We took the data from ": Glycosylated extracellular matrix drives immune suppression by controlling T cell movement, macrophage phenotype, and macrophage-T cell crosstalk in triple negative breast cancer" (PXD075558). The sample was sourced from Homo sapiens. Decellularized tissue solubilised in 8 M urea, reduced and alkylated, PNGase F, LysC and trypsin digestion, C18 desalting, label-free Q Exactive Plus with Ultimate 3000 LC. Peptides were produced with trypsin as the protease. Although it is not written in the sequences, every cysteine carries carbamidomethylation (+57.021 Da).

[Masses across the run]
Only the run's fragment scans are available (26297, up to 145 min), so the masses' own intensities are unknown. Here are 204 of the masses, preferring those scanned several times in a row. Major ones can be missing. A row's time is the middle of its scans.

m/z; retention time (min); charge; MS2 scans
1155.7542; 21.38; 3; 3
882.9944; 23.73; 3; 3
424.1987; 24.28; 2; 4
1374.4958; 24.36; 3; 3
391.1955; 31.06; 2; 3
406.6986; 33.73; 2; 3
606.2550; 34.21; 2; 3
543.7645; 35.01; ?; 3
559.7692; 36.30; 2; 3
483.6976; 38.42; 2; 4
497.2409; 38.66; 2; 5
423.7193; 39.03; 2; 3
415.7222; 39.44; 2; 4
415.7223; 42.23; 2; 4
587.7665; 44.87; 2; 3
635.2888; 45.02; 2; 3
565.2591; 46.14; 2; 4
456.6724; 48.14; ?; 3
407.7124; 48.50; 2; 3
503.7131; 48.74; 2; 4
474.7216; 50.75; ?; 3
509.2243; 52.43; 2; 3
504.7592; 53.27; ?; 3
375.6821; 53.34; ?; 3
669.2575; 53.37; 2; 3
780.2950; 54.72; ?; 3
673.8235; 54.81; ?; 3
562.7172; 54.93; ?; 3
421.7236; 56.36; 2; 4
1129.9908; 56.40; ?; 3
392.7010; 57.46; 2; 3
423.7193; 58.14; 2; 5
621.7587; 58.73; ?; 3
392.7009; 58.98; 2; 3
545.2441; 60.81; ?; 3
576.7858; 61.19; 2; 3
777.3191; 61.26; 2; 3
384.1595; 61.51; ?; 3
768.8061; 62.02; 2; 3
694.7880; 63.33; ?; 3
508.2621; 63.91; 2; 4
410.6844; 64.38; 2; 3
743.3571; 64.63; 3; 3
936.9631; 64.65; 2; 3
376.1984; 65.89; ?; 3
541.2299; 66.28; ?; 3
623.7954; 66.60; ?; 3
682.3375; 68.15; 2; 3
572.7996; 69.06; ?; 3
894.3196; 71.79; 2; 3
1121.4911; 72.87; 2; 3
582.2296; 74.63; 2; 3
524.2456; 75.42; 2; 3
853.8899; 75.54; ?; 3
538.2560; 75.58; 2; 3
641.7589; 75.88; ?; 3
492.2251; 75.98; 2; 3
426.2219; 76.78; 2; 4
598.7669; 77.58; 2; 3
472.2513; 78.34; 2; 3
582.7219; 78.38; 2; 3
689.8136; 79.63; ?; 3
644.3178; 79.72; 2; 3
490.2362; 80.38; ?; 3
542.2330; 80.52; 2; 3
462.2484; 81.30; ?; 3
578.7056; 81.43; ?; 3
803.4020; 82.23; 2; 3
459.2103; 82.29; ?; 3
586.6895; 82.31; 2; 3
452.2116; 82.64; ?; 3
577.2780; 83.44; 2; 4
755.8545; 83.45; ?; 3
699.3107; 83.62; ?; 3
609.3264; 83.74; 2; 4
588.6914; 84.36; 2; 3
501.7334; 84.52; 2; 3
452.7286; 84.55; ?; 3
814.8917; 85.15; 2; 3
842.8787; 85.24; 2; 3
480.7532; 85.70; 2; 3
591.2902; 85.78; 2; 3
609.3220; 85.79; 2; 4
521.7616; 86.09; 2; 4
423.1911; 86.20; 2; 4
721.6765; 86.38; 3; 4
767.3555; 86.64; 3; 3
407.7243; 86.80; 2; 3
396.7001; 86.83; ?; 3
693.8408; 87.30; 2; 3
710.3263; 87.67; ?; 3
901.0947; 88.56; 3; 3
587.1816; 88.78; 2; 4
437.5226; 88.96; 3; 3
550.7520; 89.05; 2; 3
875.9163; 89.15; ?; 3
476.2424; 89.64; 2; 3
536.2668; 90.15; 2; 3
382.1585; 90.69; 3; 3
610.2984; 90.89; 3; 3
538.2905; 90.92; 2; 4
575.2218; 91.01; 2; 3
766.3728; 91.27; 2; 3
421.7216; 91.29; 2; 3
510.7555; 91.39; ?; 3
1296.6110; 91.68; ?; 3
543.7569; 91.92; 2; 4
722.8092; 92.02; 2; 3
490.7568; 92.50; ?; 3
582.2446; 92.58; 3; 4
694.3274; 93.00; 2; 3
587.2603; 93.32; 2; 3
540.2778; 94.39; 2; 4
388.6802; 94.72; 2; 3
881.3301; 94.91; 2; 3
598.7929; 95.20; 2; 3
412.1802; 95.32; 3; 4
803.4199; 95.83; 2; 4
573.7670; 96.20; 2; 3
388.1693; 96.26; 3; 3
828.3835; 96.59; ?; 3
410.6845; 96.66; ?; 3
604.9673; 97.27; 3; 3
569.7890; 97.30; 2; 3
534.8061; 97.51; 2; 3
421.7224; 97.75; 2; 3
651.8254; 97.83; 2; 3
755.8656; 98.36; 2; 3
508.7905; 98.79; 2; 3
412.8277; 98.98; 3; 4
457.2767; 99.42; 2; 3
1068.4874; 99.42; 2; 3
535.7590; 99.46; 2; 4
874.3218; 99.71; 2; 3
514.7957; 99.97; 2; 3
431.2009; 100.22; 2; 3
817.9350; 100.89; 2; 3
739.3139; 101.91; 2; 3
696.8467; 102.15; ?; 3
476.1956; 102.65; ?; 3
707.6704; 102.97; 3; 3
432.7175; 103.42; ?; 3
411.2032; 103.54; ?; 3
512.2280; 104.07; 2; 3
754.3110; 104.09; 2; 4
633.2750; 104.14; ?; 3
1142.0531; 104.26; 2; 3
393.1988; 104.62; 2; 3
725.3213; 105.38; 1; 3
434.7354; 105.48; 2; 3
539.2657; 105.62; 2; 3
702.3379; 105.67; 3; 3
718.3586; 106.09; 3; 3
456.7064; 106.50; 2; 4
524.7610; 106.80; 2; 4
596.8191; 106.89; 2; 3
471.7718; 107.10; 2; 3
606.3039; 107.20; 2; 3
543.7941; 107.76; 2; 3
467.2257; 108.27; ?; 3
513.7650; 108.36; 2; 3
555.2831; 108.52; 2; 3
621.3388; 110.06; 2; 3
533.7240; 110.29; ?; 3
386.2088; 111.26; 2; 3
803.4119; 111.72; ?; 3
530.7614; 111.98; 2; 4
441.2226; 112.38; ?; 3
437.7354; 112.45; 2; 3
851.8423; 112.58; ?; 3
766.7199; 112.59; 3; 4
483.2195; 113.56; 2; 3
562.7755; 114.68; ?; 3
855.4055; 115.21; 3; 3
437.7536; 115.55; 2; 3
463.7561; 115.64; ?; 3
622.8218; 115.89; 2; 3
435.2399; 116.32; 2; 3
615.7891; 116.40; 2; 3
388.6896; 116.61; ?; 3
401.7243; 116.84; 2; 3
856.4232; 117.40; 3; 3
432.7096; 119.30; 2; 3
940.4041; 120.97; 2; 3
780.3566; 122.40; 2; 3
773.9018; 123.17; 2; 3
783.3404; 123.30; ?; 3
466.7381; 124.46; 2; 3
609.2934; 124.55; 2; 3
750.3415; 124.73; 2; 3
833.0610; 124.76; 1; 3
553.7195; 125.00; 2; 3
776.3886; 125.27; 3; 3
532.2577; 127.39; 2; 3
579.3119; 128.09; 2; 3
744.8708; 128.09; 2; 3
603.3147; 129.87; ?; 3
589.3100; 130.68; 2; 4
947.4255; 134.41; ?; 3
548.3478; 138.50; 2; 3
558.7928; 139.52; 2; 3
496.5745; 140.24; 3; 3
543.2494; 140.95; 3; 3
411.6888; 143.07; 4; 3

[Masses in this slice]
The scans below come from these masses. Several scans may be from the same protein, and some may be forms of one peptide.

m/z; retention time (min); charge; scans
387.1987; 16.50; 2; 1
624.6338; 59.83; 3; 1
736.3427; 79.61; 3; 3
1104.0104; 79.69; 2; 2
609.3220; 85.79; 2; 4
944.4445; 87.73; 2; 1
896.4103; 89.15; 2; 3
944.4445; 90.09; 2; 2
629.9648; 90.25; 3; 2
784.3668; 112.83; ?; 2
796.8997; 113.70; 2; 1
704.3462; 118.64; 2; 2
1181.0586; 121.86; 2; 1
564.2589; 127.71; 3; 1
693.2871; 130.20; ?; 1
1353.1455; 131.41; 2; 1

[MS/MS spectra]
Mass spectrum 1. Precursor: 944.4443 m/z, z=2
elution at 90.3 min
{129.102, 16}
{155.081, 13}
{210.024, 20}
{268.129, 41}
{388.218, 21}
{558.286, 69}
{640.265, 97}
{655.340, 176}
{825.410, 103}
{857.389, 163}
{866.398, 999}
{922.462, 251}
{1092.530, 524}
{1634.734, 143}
Interpretation: VGPP(ox)GSNGNP(ox)GPP(ox)GPP(ox)GPSGK
Probability: 35%
Annotation:
388.218 → y4
558.286 → y6
655.340 → y7
825.410 → y9
922.462 → y10
1092.530 → y12
1634.734 → y18
866.398 → y19^2+
857.389 → y19-H2O^2+
129.102 → a2
155.081 → internal GP
268.129 → internal GPP(ox)

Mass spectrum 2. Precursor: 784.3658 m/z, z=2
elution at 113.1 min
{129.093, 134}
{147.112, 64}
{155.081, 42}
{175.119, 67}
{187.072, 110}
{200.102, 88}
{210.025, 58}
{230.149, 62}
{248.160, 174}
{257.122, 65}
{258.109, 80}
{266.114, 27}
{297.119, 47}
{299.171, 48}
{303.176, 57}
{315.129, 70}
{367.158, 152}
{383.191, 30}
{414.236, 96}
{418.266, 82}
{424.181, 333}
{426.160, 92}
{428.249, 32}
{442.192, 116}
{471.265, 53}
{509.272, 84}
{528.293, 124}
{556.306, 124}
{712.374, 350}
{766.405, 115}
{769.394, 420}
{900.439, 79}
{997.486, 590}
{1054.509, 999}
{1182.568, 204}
Interpretation: GEAGAQGPMGPSGPAGAR
Probability: 99%
Annotation:
175.119 → y1
303.176 → y3
471.265 → y5
528.293 → y6
712.374 → y8
769.394 → y9
900.439 → y10
997.486 → y11
1054.509 → y12
1182.568 → y13
187.072 → b2
258.109 → b3
315.129 → b4
297.119 → b4-H2O
155.081 → internal GP
200.102 → internal AQ
257.122 → internal GAQ

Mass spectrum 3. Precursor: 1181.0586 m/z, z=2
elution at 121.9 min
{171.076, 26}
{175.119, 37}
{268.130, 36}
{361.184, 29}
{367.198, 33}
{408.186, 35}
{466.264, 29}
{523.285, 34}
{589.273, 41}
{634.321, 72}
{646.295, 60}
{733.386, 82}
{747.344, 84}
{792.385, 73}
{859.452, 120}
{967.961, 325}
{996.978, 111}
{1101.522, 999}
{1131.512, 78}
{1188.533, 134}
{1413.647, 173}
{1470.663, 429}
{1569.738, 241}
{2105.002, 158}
Interpretation: TGPP(ox)GPP(ox)GVVGPQGPTGETGPMGER
Probability: 35%
Annotation:
175.119 → y1
361.184 → y3
589.273 → y5
646.295 → y6
747.344 → y7
1131.512 → y11
1188.533 → y12
1413.647 → y14
1470.663 → y15
1569.738 → y16
996.978 → y21^2+
792.385 → b9
408.186 → b5-H2O
171.076 → internal P(ox)G
268.130 → internal GPP(ox)
367.198 → internal PP(ox)GV
466.264 → internal PP(ox)GVV
523.285 → internal PP(ox)GVVG

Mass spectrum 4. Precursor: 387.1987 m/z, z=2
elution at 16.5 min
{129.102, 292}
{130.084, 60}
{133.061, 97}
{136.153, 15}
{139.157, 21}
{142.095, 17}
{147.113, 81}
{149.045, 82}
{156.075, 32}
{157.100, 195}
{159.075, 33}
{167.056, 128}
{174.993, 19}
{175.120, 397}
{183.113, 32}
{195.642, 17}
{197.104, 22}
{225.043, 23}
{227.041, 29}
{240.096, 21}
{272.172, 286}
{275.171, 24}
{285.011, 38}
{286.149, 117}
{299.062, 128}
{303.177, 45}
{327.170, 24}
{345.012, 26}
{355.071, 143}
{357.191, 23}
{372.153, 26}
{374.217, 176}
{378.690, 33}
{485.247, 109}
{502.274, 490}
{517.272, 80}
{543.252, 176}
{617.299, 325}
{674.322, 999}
Interpretation: VGDQAQR
Probability: 99%
Annotation:
175.120 → y1
303.177 → y2
374.217 → y3
502.274 → y4
617.299 → y5
674.322 → y6
157.100 → b2
286.149 → y2-NH3
357.191 → y3-NH3
485.247 → y4-NH3
129.102 → a2
378.690 → prec-NH3^2+
372.153 → internal GDQA

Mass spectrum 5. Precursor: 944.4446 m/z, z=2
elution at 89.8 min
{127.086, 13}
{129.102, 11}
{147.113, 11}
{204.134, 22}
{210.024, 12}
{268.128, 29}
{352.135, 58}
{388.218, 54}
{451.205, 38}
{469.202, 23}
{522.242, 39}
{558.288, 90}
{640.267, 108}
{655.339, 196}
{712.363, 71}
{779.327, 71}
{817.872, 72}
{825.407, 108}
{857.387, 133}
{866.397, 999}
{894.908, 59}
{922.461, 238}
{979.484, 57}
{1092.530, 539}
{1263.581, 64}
Interpretation: VGPP(ox)GSNGNP(ox)GPP(ox)GPP(ox)GPSGK
Probability: 75%
Annotation:
147.113 → y1
204.134 → y2
388.218 → y4
558.288 → y6
655.339 → y7
712.363 → y8
825.407 → y9
922.461 → y10
979.484 → y11
1092.530 → y12
817.872 → y18^2+
866.397 → y19^2+
894.908 → y20^2+
857.387 → y19-H2O^2+
779.327 → b9-NH3
129.102 → a2
268.128 → internal GPP(ox)
469.202 → internal PP(ox)GSN

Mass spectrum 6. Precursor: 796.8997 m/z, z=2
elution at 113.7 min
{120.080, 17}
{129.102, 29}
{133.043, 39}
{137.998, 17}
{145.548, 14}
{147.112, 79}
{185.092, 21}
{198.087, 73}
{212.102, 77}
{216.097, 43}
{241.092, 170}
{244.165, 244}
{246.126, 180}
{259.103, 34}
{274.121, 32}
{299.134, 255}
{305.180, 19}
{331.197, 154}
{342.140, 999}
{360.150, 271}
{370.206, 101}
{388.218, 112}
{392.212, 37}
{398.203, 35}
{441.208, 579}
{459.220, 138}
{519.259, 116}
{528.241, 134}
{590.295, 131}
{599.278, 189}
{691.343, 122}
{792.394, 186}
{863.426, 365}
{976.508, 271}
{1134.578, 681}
Interpretation: (carb)-SQTVSAIATTAMGSPK
Probability: 90%
Annotation:
147.112 → y1
244.165 → y2
331.197 → y3
388.218 → y4
519.259 → y5
590.295 → y6
691.343 → y7
792.394 → y8
863.426 → y9
976.508 → y10
1134.578 → y12
259.103 → b2
360.150 → b3
459.220 → b4
129.102 → y1-H2O
370.206 → y4-H2O
241.092 → b2-H2O
342.140 → b3-H2O
441.208 → b4-H2O
528.241 → b5-H2O
599.278 → b6-H2O
185.092 → internal SP

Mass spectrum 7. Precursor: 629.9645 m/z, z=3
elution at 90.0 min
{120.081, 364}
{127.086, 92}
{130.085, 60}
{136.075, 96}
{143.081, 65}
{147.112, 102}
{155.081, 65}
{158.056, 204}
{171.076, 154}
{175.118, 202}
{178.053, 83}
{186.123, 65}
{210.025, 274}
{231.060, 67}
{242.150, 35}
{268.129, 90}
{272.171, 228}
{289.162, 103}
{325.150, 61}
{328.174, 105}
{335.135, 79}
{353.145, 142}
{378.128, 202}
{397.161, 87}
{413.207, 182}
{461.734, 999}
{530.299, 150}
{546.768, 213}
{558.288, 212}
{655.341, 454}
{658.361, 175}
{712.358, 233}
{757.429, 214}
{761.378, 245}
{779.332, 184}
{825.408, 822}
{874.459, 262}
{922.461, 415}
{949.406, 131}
Interpretation: VGPP(ox)GSNGNP(ox)GPP(ox)GPP(ox)GPSGK
Probability: 35%
Annotation:
147.112 → y1
558.288 → y6
655.341 → y7
328.174 → y7^2+
712.358 → y8
825.408 → y9
413.207 → y9^2+
922.461 → y10
461.734 → y10^2+
546.768 → y12^2+
130.085 → y1-NH3
186.123 → y2-H2O
779.332 → b9-NH3
949.406 → b11-NH3
127.086 → internal GP-CO
143.081 → internal P(ox)G-CO
155.081 → internal GP
171.076 → internal P(ox)G
268.129 → internal GPP(ox)
325.150 → internal GPP(ox)G

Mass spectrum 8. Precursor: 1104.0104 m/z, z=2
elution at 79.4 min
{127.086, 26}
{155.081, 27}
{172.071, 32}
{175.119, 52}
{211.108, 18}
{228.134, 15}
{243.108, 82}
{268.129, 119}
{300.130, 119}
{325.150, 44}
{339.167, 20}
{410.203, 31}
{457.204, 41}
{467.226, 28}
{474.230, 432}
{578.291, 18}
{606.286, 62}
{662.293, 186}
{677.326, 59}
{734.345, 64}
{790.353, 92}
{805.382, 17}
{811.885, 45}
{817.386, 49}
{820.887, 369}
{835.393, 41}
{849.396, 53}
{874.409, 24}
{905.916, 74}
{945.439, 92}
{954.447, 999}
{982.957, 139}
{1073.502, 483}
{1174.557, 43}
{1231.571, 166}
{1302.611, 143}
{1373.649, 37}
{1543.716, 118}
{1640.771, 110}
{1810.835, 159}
Interpretation: GASGP(ox)AGPP(ox)GAQGPP(ox)GLQGMP(ox)GER
Probability: 25%
Next best: GASGPAGP(ox)P(ox)GAQGPP(ox)GLQGMP(ox)GER (5%); GASGPAGPP(ox)GAQGP(ox)P(ox)GLQGMP(ox)GER (5%)
The peaks do not settle the modification site.
Annotation (best match):
175.119 → y1
474.230 → y4
662.293 → y6
790.353 → y7
1073.502 → y10
457.204 → b6
268.129 → internal GPP(ox)
325.150 → internal GPP(ox)G
339.167 → internal P(ox)AGP
467.226 → internal PP(ox)GAQ

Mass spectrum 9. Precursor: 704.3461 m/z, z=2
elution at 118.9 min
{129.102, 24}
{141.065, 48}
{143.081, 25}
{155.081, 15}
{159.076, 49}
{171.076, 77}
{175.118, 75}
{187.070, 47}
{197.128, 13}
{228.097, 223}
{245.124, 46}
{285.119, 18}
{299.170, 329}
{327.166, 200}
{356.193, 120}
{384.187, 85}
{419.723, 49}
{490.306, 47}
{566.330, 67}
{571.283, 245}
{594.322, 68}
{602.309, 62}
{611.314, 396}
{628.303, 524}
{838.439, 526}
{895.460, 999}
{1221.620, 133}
Interpretation: GEP(ox)GGVGPIGPP(ox)GER
Probability: 35%
Annotation:
175.118 → y1
571.283 → y5
628.303 → y6
838.439 → y8
419.723 → y8^2+
895.460 → y9
1221.620 → y13
611.314 → y13^2+
187.070 → b2
602.309 → y13-H2O^2+
159.076 → a2
143.081 → internal P(ox)G-CO
155.081 → internal GP
171.076 → internal P(ox)G
228.097 → internal P(ox)GG
327.166 → internal P(ox)GGV
384.187 → internal P(ox)GGVG

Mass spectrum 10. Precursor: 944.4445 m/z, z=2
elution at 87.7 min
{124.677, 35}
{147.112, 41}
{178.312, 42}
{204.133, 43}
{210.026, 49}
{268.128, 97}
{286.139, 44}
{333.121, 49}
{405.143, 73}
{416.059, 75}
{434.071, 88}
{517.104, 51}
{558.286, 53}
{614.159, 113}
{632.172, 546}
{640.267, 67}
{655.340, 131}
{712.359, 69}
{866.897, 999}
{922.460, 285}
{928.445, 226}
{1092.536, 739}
Interpretation: VGPP(ox)GSNGNP(ox)GPP(ox)GPP(ox)GPSGK
Probability: 30%
Annotation:
147.112 → y1
204.133 → y2
558.286 → y6
655.340 → y7
712.359 → y8
922.460 → y10
1092.536 → y12
268.128 → internal GPP(ox)

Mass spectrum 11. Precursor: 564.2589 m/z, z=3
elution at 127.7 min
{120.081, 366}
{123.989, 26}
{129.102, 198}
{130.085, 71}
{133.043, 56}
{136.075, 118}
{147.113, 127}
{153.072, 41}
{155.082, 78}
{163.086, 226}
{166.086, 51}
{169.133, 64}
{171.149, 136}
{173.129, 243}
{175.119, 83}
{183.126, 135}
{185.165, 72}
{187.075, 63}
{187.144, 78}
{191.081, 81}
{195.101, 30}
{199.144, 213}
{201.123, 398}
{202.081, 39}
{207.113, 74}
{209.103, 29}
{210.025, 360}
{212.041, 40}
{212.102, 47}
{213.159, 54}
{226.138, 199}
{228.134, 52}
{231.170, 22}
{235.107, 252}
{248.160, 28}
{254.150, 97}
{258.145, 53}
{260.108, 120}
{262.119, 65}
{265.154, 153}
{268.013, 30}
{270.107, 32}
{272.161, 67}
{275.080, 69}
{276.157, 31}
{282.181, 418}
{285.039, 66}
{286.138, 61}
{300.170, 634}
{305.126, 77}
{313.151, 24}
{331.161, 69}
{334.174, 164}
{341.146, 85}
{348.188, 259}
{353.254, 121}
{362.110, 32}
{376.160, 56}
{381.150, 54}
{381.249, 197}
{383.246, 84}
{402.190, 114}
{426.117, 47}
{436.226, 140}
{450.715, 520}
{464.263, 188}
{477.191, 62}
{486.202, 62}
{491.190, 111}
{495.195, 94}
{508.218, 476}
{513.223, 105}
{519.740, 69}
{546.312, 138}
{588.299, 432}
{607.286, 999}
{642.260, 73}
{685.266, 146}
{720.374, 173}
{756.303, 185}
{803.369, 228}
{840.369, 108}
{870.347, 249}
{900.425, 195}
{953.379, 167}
Interpretation: (carb)-FNAHGDANTIVCNSK
Probability: 85%
Annotation:
147.113 → y1
348.188 → y3
508.218 → y4
607.286 → y5
720.374 → y6
191.081 → b1
305.126 → b2
376.160 → b3
513.223 → b4
685.266 → b6
756.303 → b7
870.347 → b8
486.202 → b9^2+
129.102 → y1-H2O
130.085 → y1-NH3
331.161 → y3-NH3
166.086 → y3-NH3^2+
491.190 → y4-NH3
953.379 → b9-H2O
477.191 → b9-H2O^2+
163.086 → a1
362.110 → internal CNS
381.150 → internal AHGD
120.081 → Imm-F
133.043 → Imm-C(cam)

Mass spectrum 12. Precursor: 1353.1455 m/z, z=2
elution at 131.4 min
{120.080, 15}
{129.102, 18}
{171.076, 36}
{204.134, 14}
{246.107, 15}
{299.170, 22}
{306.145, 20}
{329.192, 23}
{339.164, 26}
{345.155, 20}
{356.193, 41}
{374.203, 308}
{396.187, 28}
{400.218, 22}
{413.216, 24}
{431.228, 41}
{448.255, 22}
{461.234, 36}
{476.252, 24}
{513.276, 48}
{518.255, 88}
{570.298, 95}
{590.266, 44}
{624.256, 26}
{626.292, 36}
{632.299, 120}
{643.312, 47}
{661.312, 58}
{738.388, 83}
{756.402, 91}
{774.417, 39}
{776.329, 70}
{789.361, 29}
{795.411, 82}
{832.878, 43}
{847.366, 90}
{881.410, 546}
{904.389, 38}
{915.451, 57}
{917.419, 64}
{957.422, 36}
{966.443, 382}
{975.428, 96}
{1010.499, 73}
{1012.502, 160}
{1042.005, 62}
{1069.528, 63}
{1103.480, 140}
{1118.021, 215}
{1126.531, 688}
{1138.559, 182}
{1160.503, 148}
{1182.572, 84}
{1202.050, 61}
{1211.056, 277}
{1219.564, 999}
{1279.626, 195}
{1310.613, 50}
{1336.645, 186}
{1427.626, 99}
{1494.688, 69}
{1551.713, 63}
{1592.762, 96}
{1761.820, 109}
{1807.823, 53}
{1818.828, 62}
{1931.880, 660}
Interpretation: GFTGLQGLP(ox)GPP(ox)GPSGDQGASGPAGPSGPR
Probability: 75%
Annotation:
329.192 → y3
513.276 → y5
570.298 → y6
738.388 → y8
795.411 → y9
1010.499 → y12
1138.559 → y13
1310.613 → y15
1494.688 → y17
1551.713 → y18
832.878 → y19^2+
1761.820 → y20
881.410 → y20^2+
1818.828 → y21
1931.880 → y22
966.443 → y22^2+
306.145 → b3
476.252 → b5
774.417 → b8
345.155 → b4-H2O
756.402 → b8-H2O
448.255 → a5
299.170 → internal GLQ
339.164 → internal PSGP
356.193 → internal GLQG
400.218 → internal TGLQ
120.080 → Imm-F

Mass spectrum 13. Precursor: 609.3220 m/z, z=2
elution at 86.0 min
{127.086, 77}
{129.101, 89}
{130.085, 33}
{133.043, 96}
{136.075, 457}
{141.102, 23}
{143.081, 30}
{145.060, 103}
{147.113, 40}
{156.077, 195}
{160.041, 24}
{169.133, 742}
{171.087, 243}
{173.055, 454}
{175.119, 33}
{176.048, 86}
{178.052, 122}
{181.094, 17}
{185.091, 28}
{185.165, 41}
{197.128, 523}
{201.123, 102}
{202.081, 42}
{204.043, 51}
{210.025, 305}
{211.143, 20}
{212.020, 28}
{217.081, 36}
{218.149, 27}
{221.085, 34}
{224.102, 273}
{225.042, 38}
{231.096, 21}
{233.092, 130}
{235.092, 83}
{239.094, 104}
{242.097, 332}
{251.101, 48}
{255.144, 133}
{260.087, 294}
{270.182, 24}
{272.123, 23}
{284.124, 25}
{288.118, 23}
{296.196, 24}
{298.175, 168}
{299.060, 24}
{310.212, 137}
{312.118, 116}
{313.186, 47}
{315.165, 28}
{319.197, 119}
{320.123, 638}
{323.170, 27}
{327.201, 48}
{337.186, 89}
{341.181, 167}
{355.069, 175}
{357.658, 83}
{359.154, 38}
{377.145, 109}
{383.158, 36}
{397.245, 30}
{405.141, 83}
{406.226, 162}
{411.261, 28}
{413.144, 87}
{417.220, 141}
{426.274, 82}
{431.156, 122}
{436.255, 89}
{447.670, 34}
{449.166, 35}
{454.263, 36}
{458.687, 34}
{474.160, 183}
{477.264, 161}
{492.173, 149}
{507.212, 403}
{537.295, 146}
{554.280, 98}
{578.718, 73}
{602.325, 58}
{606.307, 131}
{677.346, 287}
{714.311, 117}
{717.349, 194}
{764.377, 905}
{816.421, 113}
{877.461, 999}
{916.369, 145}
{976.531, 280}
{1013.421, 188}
Interpretation: (carb)-TPVLSAEASTAK
Probability: 85%
Annotation:
147.113 → y1
218.149 → y2
319.197 → y3
406.226 → y4
477.264 → y5
606.307 → y6
677.346 → y7
764.377 → y8
877.461 → y9
976.531 → y10
537.295 → y11^2+
145.060 → b1
341.181 → b3
454.263 → b4
129.101 → y1-H2O
130.085 → y1-NH3
201.123 → y2-NH3
224.102 → b2-H2O
323.170 → b3-H2O
436.255 → b4-H2O
313.186 → a3
272.123 → internal AEA
288.118 → internal SAE
310.212 → internal PVL
359.154 → internal SAEA
397.245 → internal PVLS

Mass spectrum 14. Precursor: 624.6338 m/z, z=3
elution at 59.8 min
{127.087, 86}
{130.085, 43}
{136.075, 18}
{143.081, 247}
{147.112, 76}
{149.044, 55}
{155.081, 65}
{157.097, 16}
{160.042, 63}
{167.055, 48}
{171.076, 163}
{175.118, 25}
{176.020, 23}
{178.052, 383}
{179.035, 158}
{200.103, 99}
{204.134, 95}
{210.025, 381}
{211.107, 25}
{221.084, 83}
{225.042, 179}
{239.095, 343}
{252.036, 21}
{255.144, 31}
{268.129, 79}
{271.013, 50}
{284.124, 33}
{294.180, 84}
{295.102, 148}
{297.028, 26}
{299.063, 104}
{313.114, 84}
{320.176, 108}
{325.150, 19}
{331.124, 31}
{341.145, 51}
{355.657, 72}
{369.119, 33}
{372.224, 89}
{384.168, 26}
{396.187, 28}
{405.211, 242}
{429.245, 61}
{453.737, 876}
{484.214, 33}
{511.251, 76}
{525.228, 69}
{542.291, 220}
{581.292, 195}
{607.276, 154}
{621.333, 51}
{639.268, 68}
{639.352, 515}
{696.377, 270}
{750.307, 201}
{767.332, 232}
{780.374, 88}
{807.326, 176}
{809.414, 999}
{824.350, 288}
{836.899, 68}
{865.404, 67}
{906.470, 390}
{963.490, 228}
Interpretation: VGPP(ox)GSNGNP(ox)GPP(ox)GPPGPSGK
Probability: 70%
Annotation:
147.112 → y1
204.134 → y2
542.291 → y6
639.352 → y7
320.176 → y7^2+
809.414 → y9
405.211 → y9^2+
906.470 → y10
453.737 → y10^2+
963.490 → y11
157.097 → b2
511.251 → b6
130.085 → y1-NH3
621.333 → y7-H2O
127.087 → internal GP-CO
143.081 → internal P(ox)G-CO
155.081 → internal GP
171.076 → internal P(ox)G
211.107 → internal PP(ox)
268.129 → internal GPP(ox)
325.150 → internal GPP(ox)G
396.187 → internal PGPSG

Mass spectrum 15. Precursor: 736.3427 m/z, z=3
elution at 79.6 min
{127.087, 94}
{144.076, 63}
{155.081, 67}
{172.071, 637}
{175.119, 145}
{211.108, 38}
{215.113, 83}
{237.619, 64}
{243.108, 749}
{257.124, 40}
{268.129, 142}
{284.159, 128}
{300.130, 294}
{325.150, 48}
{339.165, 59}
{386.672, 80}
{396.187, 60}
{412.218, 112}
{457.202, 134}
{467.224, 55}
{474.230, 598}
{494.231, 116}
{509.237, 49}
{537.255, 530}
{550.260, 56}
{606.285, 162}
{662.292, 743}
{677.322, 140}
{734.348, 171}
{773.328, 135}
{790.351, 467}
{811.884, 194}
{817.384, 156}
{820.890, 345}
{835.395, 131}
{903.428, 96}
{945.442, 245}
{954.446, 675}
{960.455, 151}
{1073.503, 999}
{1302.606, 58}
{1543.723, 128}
Interpretation: GASGP(ox)AGPP(ox)GAQGPP(ox)GLQGMP(ox)GER
Probability: 10%
Next best: GASGPAGPP(ox)GAQGP(ox)P(ox)GLQGMP(ox)GER (10%); GASGPAGP(ox)P(ox)GAQGPP(ox)GLQGMP(ox)GER (10%)
The peaks do not settle the modification site.
Annotation (best match):
175.119 → y1
474.230 → y4
237.619 → y4^2+
662.292 → y6
790.351 → y7
903.428 → y8
960.455 → y9
1073.503 → y10
537.255 → y10^2+
457.202 → b6
773.328 → y7-NH3
386.672 → y7-H2O^2+
127.087 → internal GP-CO
155.081 → internal GP
211.108 → internal PP(ox)
257.124 → internal GAQ
268.129 → internal GPP(ox)
284.159 → internal P(ox)GL
325.150 → internal GPP(ox)G
339.165 → internal P(ox)AGP
396.187 → internal QGPP(ox)
412.218 → internal P(ox)GLQ
467.224 → internal PP(ox)GAQ
509.237 → internal P(ox)AGPP(ox)G

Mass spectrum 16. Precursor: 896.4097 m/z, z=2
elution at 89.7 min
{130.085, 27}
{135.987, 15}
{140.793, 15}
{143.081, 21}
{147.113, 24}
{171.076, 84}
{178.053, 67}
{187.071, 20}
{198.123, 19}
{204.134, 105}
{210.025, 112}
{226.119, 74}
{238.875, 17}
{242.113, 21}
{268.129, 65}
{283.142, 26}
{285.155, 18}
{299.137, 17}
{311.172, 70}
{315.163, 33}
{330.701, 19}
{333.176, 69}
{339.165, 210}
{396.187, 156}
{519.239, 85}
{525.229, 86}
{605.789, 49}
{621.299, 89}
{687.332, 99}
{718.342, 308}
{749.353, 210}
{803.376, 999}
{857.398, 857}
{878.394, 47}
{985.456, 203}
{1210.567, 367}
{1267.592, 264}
Interpretation: GEP(ox)GPAGPQGAP(ox)GPAGEEGK
Probability: 75%
Annotation:
147.113 → y1
204.134 → y2
333.176 → y3
519.239 → y5
687.332 → y7
857.398 → y9
985.456 → y11
1210.567 → y13
605.789 → y13^2+
1267.592 → y14
718.342 → y16^2+
803.376 → y18^2+
187.071 → b2
525.229 → b6
130.085 → y1-NH3
315.163 → y3-H2O
143.081 → internal P(ox)G-CO
171.076 → internal P(ox)G
198.123 → internal PQ-CO
226.119 → internal PQ
242.113 → internal GAP(ox)
268.129 → internal P(ox)GP
283.142 → internal GPQ
339.165 → internal P(ox)GPA
396.187 → internal P(ox)GPAG

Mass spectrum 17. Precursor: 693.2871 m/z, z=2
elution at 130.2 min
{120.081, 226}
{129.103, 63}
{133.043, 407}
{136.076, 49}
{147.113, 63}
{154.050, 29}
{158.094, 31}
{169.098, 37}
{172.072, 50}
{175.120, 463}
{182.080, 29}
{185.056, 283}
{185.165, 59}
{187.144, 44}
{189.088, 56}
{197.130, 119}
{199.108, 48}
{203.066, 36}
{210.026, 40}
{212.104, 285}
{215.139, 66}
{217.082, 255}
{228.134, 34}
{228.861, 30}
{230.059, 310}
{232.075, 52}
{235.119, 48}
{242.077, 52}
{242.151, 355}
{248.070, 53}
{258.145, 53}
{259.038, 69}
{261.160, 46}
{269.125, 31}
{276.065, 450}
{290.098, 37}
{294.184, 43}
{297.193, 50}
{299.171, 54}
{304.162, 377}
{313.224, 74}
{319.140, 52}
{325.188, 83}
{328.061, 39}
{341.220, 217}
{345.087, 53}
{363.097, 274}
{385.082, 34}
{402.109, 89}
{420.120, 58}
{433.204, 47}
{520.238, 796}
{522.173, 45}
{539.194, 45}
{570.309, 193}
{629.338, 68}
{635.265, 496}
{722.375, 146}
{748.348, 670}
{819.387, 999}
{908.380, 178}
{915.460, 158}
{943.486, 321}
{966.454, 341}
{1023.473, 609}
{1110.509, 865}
Interpretation: CDSGFALDSEER
Probability: 99%
Annotation:
175.120 → y1
304.162 → y2
433.204 → y3
520.238 → y4
635.265 → y5
748.348 → y6
819.387 → y7
966.454 → y8
1023.473 → y9
1110.509 → y10
276.065 → b2
363.097 → b3
420.120 → b4
158.094 → y1-NH3
345.087 → b3-H2O
402.109 → b4-H2O
133.043 → a1
248.070 → a2
185.056 → internal DS-H2O
189.088 → internal SE-CO
203.066 → internal DS
217.082 → internal SE
120.081 → Imm-F

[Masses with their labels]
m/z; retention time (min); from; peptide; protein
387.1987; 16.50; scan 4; VGDQAQR; ACTR3
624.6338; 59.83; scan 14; VGPP(ox)GSNGNP(ox)GPP(ox)GPPGPSGK (uncertain); COL2A1, if the peptide is right
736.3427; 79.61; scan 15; GASGP(ox)AGPP(ox)GAQGPP(ox)GLQGMP(ox)GER (only a guess); COL2A1, if the peptide is right
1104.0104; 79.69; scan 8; GASGP(ox)AGPP(ox)GAQGPP(ox)GLQGMP(ox)GER (only a guess); COL2A1, if the peptide is right
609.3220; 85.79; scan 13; (carb)-TPVLSAEASTAK; TNC
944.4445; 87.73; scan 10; VGPP(ox)GSNGNP(ox)GPP(ox)GPP(ox)GPSGK (only a guess); COL2A1, if the peptide is right
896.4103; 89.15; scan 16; GEP(ox)GPAGPQGAP(ox)GPAGEEGK (uncertain); COL2A1, if the peptide is right
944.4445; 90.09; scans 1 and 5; VGPP(ox)GSNGNP(ox)GPP(ox)GPP(ox)GPSGK (uncertain); COL2A1, if the peptide is right
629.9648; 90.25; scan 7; VGPP(ox)GSNGNP(ox)GPP(ox)GPP(ox)GPSGK (only a guess); COL2A1, if the peptide is right
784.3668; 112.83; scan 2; GEAGAQGPMGPSGPAGAR; COL2A1
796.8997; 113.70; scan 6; (carb)-SQTVSAIATTAMGSPK; TNC
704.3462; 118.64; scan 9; GEP(ox)GGVGPIGPP(ox)GER (only a guess); COL2A1, if the peptide is right
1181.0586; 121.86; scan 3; TGPP(ox)GPP(ox)GVVGPQGPTGETGPMGER (only a guess); COL5A1, if the peptide is right
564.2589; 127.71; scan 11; (carb)-FNAHGDANTIVCNSK; LGALS1
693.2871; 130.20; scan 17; CDSGFALDSEER; FBN1
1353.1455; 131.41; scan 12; GFTGLQGLP(ox)GPP(ox)GPSGDQGASGPAGPSGPR (uncertain); COL2A1, if the peptide is right

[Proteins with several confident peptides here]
- Scans 6 and 13: 2 peptides of Tenascin (TNC, P24821). These scans cover residues 1426-1437 and 1699-1714 of its 2201 residues.